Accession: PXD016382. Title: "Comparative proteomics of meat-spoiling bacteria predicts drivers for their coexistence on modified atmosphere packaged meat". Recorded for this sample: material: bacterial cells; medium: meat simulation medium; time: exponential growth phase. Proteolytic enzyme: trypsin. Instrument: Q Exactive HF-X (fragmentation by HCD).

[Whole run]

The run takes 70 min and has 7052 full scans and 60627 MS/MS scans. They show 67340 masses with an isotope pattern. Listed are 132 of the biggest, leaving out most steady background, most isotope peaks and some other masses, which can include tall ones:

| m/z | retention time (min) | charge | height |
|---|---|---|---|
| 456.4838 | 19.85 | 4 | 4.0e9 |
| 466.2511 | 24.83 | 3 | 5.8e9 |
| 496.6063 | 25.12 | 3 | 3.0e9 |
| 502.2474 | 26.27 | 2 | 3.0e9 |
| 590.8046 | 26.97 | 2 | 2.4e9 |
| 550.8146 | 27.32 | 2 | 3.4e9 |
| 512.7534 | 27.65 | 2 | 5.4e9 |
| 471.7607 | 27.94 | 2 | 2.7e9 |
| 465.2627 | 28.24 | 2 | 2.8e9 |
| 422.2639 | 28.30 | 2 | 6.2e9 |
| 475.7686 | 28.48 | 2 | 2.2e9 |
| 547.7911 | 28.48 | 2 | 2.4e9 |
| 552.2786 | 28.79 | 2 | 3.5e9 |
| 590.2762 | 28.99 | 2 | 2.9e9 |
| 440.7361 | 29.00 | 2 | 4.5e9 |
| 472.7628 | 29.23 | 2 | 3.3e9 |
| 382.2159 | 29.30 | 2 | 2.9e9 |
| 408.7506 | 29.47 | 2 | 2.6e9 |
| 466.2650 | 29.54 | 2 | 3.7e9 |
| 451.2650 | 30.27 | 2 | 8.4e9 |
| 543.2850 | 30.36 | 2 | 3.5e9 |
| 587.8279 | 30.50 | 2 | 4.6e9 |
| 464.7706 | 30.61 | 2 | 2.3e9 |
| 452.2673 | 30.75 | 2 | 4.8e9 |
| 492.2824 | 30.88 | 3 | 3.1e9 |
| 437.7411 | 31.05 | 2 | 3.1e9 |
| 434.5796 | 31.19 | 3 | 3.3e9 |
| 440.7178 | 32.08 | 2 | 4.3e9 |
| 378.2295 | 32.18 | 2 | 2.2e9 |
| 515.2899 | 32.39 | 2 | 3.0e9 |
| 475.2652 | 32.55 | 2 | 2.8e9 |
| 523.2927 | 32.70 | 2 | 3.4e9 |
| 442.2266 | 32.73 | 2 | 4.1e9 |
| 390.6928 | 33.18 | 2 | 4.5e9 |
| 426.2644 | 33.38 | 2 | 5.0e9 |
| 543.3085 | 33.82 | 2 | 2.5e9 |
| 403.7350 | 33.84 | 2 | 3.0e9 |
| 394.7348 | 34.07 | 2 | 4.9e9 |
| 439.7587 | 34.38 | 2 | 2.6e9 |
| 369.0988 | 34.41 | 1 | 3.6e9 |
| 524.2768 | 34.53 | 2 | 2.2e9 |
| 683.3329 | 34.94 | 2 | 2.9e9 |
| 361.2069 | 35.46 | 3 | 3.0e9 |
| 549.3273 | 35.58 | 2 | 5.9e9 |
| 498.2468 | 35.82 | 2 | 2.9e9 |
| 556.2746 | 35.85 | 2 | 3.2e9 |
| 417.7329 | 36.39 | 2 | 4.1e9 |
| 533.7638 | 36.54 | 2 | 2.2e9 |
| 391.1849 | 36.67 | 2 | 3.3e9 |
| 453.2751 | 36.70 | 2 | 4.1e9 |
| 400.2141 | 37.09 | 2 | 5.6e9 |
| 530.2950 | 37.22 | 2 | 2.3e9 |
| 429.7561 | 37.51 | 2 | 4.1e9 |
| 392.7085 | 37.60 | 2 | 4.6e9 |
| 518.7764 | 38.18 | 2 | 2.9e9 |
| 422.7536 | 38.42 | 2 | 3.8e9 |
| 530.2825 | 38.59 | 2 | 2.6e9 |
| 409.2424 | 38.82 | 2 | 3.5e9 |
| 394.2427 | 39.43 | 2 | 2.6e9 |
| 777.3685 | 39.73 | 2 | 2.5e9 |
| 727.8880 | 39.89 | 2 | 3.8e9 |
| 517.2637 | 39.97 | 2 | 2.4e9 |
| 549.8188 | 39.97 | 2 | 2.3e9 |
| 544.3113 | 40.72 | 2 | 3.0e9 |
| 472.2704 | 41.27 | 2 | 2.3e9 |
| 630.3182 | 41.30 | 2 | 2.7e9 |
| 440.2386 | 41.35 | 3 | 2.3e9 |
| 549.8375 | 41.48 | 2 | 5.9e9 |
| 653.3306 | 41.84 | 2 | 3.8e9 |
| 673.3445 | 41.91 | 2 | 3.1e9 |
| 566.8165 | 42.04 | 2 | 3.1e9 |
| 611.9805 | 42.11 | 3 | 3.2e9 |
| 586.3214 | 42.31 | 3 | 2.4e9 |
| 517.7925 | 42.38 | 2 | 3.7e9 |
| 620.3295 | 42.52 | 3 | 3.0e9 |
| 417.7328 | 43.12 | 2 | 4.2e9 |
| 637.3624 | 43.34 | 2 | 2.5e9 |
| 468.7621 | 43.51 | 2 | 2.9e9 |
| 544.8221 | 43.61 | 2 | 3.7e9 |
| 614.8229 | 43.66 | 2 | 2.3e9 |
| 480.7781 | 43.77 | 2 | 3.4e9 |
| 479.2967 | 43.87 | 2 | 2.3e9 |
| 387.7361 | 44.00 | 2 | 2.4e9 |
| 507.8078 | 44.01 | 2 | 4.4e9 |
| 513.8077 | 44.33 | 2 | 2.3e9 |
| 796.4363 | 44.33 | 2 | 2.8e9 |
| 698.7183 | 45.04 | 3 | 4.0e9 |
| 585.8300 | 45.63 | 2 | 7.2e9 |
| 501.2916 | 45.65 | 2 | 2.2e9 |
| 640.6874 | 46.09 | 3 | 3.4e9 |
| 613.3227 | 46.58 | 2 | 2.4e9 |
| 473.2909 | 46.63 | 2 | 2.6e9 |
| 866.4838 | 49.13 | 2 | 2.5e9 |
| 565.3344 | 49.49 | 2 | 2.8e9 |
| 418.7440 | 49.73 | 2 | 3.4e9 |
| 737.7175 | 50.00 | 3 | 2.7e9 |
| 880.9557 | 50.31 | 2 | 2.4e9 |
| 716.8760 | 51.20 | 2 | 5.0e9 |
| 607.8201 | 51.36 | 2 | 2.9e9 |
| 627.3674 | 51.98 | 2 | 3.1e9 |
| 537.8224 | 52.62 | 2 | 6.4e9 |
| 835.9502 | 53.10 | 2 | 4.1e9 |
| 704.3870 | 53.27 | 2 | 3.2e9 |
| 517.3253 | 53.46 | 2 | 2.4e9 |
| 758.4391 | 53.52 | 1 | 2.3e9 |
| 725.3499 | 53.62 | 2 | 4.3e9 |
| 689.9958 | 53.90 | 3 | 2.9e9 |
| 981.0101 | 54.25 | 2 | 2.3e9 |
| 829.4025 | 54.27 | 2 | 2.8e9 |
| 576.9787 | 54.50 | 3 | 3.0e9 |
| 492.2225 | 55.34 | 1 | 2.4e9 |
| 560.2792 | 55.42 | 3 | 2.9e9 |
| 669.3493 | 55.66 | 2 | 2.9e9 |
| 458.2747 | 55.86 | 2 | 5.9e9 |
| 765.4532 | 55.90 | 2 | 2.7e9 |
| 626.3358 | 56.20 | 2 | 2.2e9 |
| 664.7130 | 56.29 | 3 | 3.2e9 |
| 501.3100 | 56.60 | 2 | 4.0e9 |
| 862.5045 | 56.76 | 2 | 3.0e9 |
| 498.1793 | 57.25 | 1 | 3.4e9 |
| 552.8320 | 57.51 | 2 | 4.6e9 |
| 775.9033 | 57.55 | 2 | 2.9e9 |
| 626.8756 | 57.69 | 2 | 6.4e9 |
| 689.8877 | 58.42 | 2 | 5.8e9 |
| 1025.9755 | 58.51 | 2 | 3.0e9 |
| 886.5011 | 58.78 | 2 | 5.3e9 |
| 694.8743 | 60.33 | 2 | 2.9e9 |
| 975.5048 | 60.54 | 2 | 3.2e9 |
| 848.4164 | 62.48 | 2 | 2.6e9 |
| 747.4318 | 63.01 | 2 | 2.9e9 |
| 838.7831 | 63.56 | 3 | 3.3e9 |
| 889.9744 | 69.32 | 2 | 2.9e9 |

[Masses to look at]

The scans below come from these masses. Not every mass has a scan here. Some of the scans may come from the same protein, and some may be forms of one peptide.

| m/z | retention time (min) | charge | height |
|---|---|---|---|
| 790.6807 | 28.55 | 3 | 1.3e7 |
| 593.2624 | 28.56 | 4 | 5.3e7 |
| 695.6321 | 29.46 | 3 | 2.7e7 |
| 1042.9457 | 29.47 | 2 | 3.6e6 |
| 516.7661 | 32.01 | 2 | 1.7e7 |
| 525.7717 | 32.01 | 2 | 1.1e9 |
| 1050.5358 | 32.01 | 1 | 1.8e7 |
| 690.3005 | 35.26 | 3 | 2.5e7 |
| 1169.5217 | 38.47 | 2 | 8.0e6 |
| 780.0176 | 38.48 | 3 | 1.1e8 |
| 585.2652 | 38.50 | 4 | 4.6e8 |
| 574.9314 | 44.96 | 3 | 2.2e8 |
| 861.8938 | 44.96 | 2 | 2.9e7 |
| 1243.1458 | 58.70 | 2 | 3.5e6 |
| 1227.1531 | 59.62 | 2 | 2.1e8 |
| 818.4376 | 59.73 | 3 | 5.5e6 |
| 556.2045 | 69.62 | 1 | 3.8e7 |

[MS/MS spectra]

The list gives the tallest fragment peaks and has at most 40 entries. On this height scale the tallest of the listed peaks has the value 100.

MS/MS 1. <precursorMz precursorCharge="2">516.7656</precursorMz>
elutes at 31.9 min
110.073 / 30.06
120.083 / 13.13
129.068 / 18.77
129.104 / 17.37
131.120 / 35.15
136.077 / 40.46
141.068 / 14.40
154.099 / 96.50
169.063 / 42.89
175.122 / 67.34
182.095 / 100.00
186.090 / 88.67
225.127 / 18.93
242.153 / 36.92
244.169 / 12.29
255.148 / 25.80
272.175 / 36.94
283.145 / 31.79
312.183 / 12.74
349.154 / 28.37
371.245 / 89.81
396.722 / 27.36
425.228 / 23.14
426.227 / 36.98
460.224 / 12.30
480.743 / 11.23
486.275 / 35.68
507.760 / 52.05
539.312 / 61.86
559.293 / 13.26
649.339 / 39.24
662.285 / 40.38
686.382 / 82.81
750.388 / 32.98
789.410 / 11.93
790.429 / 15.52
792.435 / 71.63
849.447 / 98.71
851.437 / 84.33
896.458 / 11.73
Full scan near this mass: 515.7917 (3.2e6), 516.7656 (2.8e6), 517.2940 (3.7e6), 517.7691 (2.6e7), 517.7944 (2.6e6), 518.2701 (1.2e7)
Peaks accounted for:
  175.122 y1
  272.175 y2
  371.245 y3
  486.275 y4
  649.339 y5
  750.388 y6
  283.145 b3
  662.285 b6
  182.095 b2-18
  255.148 a3
  507.760 prec-18(2+)
  136.077 imm Y
Leading candidate: QAT(-18.01)TYDVPR
Confidence: outside chance
Source protein: Elongation factor G (fusA, A0AB35FZQ1), if the peptide is right

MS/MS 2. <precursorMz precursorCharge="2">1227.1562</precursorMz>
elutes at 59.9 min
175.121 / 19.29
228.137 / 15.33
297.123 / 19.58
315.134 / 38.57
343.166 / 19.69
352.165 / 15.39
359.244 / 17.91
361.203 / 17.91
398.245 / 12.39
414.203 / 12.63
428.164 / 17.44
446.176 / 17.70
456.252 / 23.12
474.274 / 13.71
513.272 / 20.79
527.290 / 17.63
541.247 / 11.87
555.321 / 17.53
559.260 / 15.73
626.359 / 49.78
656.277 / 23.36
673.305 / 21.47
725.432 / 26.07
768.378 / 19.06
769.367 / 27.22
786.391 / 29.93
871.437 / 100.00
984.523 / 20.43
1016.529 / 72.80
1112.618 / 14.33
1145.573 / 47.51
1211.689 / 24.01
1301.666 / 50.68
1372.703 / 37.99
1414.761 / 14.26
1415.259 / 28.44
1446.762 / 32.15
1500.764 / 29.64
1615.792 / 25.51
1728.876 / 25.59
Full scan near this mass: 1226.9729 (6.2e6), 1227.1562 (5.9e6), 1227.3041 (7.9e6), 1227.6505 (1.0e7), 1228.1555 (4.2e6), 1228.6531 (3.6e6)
Peaks accounted for:
  175.121 y1
  361.203 y2
  1016.529 y8
  1145.573 y9
  1301.666 y11
  1372.703 y12
  1500.764 y14
  1615.792 y15
  1728.876 y16
  456.252 b5
  555.321 b6
  626.359 b7
  725.432 b8
  228.137 internal GAV
  315.134 internal DGAA
  343.166 internal DGAV
Leading candidate: VLDGAVAVLDGAAGVEPQTETVWR
Confidence: secure
Source protein: Elongation factor G (fusA, A0AB35FZQ1)

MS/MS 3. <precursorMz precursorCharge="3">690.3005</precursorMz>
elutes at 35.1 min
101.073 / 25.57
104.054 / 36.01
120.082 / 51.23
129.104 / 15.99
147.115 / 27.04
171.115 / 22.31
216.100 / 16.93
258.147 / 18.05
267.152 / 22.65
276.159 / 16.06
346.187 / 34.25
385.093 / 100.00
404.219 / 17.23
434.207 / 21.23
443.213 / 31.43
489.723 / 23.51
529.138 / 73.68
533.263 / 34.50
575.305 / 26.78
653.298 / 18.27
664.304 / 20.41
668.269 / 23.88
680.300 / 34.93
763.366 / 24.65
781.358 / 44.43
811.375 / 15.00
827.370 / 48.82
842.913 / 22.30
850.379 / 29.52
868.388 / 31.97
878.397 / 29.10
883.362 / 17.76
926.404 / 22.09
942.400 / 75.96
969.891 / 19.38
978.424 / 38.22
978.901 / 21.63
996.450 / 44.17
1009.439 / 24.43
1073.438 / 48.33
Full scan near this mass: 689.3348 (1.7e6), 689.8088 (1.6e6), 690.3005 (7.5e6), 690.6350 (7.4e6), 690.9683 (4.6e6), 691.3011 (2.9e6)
Peaks accounted for:
  147.115 y1
  276.159 y2
  404.219 y3
  533.263 y4
  680.300 y5
  827.370 y6
  942.400 y7
  1073.438 y8
  171.115 b2
  653.298 b6
  781.358 b8
  868.388 b9
  996.450 b10
  129.104 y1-18
  258.147 y2-18
  763.366 y6-64
  878.397 y7-64
  1009.439 y8-64
  969.891 y17-17(2+)
  850.379 b9-18
  489.723 b10-18(2+)
  216.100 internal SQ
  101.073 imm Q
  104.054 imm M
  120.082 imm F
Leading candidate: IGETHDGASQMDFM(+15.99)EQEK
Confidence: probable
Next best: IGETHDGASQM(+15.99)DFMEQEK (outside chance)
Localization is not certain.
Source protein: Elongation factor G (fusA, A0AB35FZQ1)

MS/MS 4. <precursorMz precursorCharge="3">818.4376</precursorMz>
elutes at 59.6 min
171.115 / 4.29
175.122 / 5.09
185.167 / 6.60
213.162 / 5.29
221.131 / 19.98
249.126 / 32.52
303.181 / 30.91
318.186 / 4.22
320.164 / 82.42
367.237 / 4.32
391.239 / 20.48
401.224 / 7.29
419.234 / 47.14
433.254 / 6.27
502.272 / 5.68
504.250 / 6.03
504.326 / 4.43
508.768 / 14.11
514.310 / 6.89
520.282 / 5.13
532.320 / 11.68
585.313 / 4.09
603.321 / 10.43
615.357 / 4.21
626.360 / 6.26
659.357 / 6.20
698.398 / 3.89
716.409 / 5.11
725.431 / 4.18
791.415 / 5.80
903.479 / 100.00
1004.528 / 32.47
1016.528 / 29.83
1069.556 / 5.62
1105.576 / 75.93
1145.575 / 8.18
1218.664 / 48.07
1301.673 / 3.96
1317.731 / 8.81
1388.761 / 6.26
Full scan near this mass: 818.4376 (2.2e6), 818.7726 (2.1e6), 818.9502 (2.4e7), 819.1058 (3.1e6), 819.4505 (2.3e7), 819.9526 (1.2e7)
The same neutral mass as scan 2, at another charge and at about the same time. The peaks in common include that scan's b7, b8, y1, y8, y9 and y11.
Peaks accounted for:
  175.122 y1
  791.415 y6
  1016.528 y8
  508.768 y8(2+)
  1145.575 y9
  1301.673 y11
  213.162 b2
  626.360 b7
  725.431 b8
  185.167 a2
Leading candidate: VLDGAVAVLDGAAGVEPQTETVWR
Confidence: probable
Source protein: Elongation factor G (fusA, A0AB35FZQ1)
Another precursor seems to contribute: TFAVITTPFGALDQR, charge 2, m/z 818.95; its peaks: b2 249.126, y2 303.181, b3 320.164, b4 419.234, b5 532.320, y6 659.357, y8 903.479, y9 1004.528, y10 1105.576, y11 1218.664, y12 1317.731

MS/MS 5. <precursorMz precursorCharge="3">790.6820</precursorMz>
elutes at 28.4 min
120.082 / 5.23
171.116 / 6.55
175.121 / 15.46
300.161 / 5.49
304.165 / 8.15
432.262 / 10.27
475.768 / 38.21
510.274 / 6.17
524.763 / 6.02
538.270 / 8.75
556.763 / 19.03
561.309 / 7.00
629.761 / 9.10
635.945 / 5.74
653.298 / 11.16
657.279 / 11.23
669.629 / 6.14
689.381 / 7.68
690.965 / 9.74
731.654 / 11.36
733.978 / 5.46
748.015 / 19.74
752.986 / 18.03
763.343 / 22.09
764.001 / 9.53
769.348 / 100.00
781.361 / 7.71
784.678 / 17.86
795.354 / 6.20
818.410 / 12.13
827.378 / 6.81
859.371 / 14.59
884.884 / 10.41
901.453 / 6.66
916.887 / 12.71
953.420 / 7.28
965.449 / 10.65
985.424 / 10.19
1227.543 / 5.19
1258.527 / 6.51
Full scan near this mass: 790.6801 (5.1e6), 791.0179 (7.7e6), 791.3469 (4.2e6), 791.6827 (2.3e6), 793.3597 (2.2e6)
Compared with scan 3, this peptide measures about 301.14 Da heavier. Recurring here: scan 3's b2, b6 and b8.
Peaks accounted for:
  175.121 y1
  304.165 y2
  432.262 y3
  561.309 y4
  818.410 y6
  965.449 y7
  556.763 y8(2+)
  1227.543 y9
  795.354 y12(2+)
  859.371 y14(2+)
  916.887 y15(2+)
  985.424 y16(2+)
  690.965 y17(3+)
  733.978 y18(3+)
  752.986 y19(3+)
  171.116 b2
  300.161 b3
  538.270 b5
  653.298 b6
  781.361 b8
  1258.527 b12
  629.761 b12(2+)
  901.453 y7-64
  524.763 y8-64(2+)
  827.378 y14-64(2+)
  884.884 y15-64(2+)
  953.420 y16-64(2+)
  763.343 b8-18
  510.274 a5
  769.348 prec-64(3+)
  784.678 prec-18(3+)
  120.082 imm F
Leading candidate: IGETHDGASQM(+15.99)DFM(+15.99)EQEKER
Confidence: secure
Source protein: Elongation factor G (fusA, A0AB35FZQ1)

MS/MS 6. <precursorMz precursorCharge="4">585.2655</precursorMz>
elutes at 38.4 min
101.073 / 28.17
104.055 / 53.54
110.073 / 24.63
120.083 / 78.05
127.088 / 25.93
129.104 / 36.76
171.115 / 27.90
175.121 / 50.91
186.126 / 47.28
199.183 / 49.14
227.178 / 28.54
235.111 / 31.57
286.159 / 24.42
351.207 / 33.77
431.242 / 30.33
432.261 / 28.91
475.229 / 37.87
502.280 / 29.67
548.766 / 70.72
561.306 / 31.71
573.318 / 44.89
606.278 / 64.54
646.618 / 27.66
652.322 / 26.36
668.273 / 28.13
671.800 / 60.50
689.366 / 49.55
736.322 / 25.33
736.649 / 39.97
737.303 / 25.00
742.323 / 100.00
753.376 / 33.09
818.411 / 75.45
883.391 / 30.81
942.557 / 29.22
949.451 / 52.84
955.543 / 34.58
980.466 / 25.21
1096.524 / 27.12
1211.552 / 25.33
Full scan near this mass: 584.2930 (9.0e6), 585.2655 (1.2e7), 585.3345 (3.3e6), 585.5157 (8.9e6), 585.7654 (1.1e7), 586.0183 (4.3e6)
Compared with scan 5, the neutral mass is about 31.99 Da lighter. Shared peaks include that scan's b2, y1, y3, y4 and y6. Moved by the same mass, divided by the ion's charge: scan 5's y19(3+) to 742.323.
Peaks accounted for:
  175.121 y1
  432.261 y3
  561.306 y4
  689.366 y5
  818.411 y6
  949.451 y7
  475.229 y7(2+)
  1096.524 y8
  548.766 y8(2+)
  1211.552 y9
  606.278 y9(2+)
  671.800 y10(2+)
  646.618 y16(3+)
  742.323 y19(3+)
  171.115 b2
  101.073 imm Q
  104.055 imm M
  110.073 imm H
  120.083 imm F
Leading candidate: IGETHDGASQMDFMEQEKER
Confidence: secure
Source protein: Elongation factor G (fusA, A0AB35FZQ1)

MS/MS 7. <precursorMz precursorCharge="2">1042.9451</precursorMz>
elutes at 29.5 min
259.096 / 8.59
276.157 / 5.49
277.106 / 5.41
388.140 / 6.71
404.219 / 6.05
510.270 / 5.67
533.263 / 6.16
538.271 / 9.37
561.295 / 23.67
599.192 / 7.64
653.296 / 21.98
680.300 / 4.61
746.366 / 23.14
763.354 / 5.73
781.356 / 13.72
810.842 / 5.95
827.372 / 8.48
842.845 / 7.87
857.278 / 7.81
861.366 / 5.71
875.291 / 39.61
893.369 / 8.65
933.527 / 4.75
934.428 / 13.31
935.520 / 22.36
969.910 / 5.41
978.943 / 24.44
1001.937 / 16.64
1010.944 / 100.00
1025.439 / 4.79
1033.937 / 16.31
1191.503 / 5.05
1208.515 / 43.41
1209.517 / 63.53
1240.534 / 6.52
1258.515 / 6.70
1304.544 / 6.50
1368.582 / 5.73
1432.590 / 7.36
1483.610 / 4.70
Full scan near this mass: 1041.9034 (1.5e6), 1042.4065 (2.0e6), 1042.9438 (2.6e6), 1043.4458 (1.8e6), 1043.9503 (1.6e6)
Compared with scan 3, this peptide measures about 16.00 Da heavier. Recurring here: scan 3's b6, b8, y2, y3, y4, y5 and y6.
Peaks accounted for:
  276.157 y2
  404.219 y3
  533.263 y4
  680.300 y5
  827.372 y6
  1432.590 y12
  842.845 y14(2+)
  893.369 y15(2+)
  538.271 b5
  653.296 b6
  781.356 b8
  1258.515 b12
  1025.439 y8-64
  1240.534 y10-64
  1368.582 y12-64
  1483.610 y13-64
  810.842 y14-64(2+)
  861.366 y15-64(2+)
  763.354 b8-18
  510.270 a5
  1010.944 prec-64(2+)
  1033.937 prec-18(2+)
Leading candidate: IGETHDGASQM(+15.99)DFM(+15.99)EQEK
Confidence: secure
Source protein: Elongation factor G (fusA, A0AB35FZQ1)

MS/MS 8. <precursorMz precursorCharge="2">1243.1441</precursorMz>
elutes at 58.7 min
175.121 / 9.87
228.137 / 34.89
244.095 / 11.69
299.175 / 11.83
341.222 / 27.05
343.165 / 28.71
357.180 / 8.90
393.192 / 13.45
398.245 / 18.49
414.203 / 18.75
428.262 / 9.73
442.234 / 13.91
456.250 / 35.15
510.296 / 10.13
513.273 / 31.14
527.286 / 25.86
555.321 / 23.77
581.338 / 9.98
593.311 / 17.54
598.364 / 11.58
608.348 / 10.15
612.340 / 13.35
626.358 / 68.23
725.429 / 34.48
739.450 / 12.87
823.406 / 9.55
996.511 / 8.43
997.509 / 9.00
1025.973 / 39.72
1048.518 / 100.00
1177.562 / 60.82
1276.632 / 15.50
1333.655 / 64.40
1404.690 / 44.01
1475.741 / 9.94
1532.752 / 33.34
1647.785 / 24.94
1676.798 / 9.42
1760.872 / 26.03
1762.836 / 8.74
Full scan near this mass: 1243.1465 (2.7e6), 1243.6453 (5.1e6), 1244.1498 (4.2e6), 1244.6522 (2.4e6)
Relative to scan 2, the neutral mass is about 31.98 Da heavier. Recurring here: scan 2's b5, b6, b7, b8 and y1. Shifted by that mass: that scan's y8 to 1048.518, y9 to 1177.562, y11 to 1333.655, y12 to 1404.690, y14 to 1532.752.
Peaks accounted for:
  175.121 y1
  393.192 y2
  593.311 y4
  823.406 y6
  1048.518 y8
  1177.562 y9
  1276.632 y10
  1333.655 y11
  1404.690 y12
  1475.741 y13
  1532.752 y14
  1647.785 y15
  1760.872 y16
  456.250 b5
  555.321 b6
  626.358 b7
  725.429 b8
  608.348 b7-18
  598.364 a7
  228.137 internal GAV
  244.095 internal DGA
  299.175 internal GAVA
  341.222 internal AVAV
  343.165 internal DGAV
  357.180 internal LDGA
Leading candidate: VLDGAVAVLDGAAGVEPQTETVW(+31.99)R
Confidence: probable
Source protein: Elongation factor G (fusA, A0AB35FZQ1)

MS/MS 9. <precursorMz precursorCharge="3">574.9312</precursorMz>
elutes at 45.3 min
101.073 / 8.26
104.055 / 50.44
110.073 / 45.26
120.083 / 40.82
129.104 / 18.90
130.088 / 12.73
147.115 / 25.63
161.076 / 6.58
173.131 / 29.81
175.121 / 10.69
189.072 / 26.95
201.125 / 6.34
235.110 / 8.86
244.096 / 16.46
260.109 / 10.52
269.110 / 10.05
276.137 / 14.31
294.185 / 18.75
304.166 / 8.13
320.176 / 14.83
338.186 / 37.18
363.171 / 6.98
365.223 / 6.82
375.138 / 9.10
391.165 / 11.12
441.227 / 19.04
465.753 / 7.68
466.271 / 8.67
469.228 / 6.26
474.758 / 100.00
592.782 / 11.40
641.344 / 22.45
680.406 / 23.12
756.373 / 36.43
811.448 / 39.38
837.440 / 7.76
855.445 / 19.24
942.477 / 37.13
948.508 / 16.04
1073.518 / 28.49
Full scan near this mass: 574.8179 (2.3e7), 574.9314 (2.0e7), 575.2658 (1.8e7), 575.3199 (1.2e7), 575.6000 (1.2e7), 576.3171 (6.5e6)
Peaks accounted for:
  175.121 y1
  304.166 y2
  441.227 y3
  641.344 y5
  756.373 y6
  855.445 y7
  942.477 y8
  1073.518 y9
  189.072 b2
  260.109 b3
  375.138 b4
  837.440 y7-18
  592.782 y10-17(2+)
  161.076 a2
  244.096 internal GAD
  276.137 internal FQ
  391.165 internal DFQ
  101.073 imm Q
  104.055 imm M
  110.073 imm H
  120.083 imm F
Leading candidate: MGADFQMSVDSIHER
Confidence: secure
Source protein: Elongation factor G (fusA, A0AB35FZQ1)
Another precursor seems to contribute: SLHMTITAFK, charge 2, m/z 574.82; its peaks: y1 147.115, b2 201.125, y2 294.185, b3 338.186, y3 365.223, y4 466.271, b4 469.228, y6 680.406, y7 811.448, y8 948.508

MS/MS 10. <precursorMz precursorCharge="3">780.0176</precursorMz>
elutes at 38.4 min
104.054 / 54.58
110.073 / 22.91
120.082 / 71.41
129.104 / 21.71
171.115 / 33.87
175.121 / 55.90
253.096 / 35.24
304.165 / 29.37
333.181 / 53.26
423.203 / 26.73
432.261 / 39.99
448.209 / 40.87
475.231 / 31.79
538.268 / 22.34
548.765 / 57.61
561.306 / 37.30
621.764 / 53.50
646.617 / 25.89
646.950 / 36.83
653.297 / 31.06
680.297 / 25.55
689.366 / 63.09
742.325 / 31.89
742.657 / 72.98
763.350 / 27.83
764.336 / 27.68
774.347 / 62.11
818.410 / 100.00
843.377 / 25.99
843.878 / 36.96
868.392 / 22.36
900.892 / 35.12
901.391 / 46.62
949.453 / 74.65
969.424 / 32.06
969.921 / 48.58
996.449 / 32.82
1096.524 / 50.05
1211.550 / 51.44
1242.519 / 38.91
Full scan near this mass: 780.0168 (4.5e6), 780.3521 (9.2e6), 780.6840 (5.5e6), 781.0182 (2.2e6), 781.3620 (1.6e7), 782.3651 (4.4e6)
The same neutral mass as scan 6, at another charge and at about the same time. The peaks in common include scan 6's y5, y6, y7, y7(2+), y8, y8(2+), y9 and y19(3+).
Peaks accounted for:
  175.121 y1
  304.165 y2
  432.261 y3
  561.306 y4
  689.366 y5
  818.410 y6
  949.453 y7
  475.231 y7(2+)
  1096.524 y8
  548.765 y8(2+)
  1211.550 y9
  843.377 y14(2+)
  900.892 y15(2+)
  969.424 y16(2+)
  680.297 y17(3+)
  742.325 y19(3+)
  171.115 b2
  538.268 b5
  653.297 b6
  868.392 b9
  996.449 b10
  1242.519 b12
  621.764 b12(2+)
  763.350 b8-18
  774.347 prec-17(3+)
  253.096 internal HD
  104.054 imm M
  110.073 imm H
  120.082 imm F
  742.657 y19(3+) 13C
  843.878 y14(2+) 13C
  901.391 y15(2+) 13C
  969.921 y16(2+) 13C
Leading candidate: IGETHDGASQMDFMEQEKER
Confidence: secure
Source protein: Elongation factor G (fusA, A0AB35FZQ1)

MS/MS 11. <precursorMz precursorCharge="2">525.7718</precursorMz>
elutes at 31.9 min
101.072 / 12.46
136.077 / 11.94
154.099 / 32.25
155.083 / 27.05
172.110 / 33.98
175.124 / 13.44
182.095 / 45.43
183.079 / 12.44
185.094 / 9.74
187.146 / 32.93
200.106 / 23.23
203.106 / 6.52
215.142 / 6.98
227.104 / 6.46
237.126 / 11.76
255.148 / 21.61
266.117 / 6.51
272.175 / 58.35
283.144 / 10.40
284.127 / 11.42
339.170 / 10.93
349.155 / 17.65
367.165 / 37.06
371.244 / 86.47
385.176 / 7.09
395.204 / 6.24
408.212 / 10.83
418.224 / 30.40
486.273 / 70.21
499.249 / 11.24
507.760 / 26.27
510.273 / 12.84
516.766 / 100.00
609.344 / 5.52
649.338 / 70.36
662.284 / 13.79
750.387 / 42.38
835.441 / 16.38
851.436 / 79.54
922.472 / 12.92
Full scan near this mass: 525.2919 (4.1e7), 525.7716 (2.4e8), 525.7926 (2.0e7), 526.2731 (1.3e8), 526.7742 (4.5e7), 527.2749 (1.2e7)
Peaks accounted for:
  175.124 y1
  272.175 y2
  371.244 y3
  486.273 y4
  649.338 y5
  750.387 y6
  851.436 y7
  922.472 y8
  200.106 b2
  255.148 y2-17
  182.095 b2-18
  183.079 b2-17
  283.144 b3-18
  284.127 b3-17
  385.176 b4-17
  662.284 b6-18
  101.072 a1
  172.110 a2
  516.766 prec-18(2+)
  185.094 internal TT-18
  203.106 internal TT
  136.077 imm Y
Leading candidate: QATTYDVPR
Confidence: secure
Source protein: Elongation factor G (fusA, A0AB35FZQ1)

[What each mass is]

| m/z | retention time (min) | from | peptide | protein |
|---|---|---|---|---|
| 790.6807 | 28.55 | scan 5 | IGETHDGASQM(+15.99)DFM(+15.99)EQEKER | fusA |
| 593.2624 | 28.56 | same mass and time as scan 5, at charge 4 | IGETHDGASQM(+15.99)DFM(+15.99)EQEKER | fusA |
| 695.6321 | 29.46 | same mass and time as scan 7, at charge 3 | IGETHDGASQM(+15.99)DFM(+15.99)EQEK | fusA |
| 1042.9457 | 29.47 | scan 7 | IGETHDGASQM(+15.99)DFM(+15.99)EQEK | fusA |
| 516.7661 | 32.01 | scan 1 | QAT(-18.01)TYDVPR (only a guess) | fusA, if the peptide is right |
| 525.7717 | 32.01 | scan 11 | QATTYDVPR | fusA |
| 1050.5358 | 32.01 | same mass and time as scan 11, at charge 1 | QATTYDVPR | fusA |
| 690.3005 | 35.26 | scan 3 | IGETHDGASQMDFM(+15.99)EQEK (site uncertain) | fusA |
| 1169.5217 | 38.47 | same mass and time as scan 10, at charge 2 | IGETHDGASQMDFMEQEKER | fusA |
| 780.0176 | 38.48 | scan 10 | IGETHDGASQMDFMEQEKER | fusA |
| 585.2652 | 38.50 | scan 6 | IGETHDGASQMDFMEQEKER | fusA |
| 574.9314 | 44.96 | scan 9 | MGADFQMSVDSIHER | fusA |
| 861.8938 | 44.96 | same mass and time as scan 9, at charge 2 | MGADFQMSVDSIHER | fusA |
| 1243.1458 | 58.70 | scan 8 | VLDGAVAVLDGAAGVEPQTETVW(+31.99)R | fusA |
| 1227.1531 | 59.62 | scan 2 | VLDGAVAVLDGAAGVEPQTETVWR | fusA |
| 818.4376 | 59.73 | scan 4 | VLDGAVAVLDGAAGVEPQTETVWR | fusA |
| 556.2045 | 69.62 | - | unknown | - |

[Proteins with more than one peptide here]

- Scans 2, 3, 4, 5, 6, 7, 8, 9, 10 and 11: 5 peptides of Elongation factor G (fusA, A0AB35FZQ1). These scans cover residues 41-60, 108-140 and 150-164 of its 703 residues. Scan 1 may belong here too.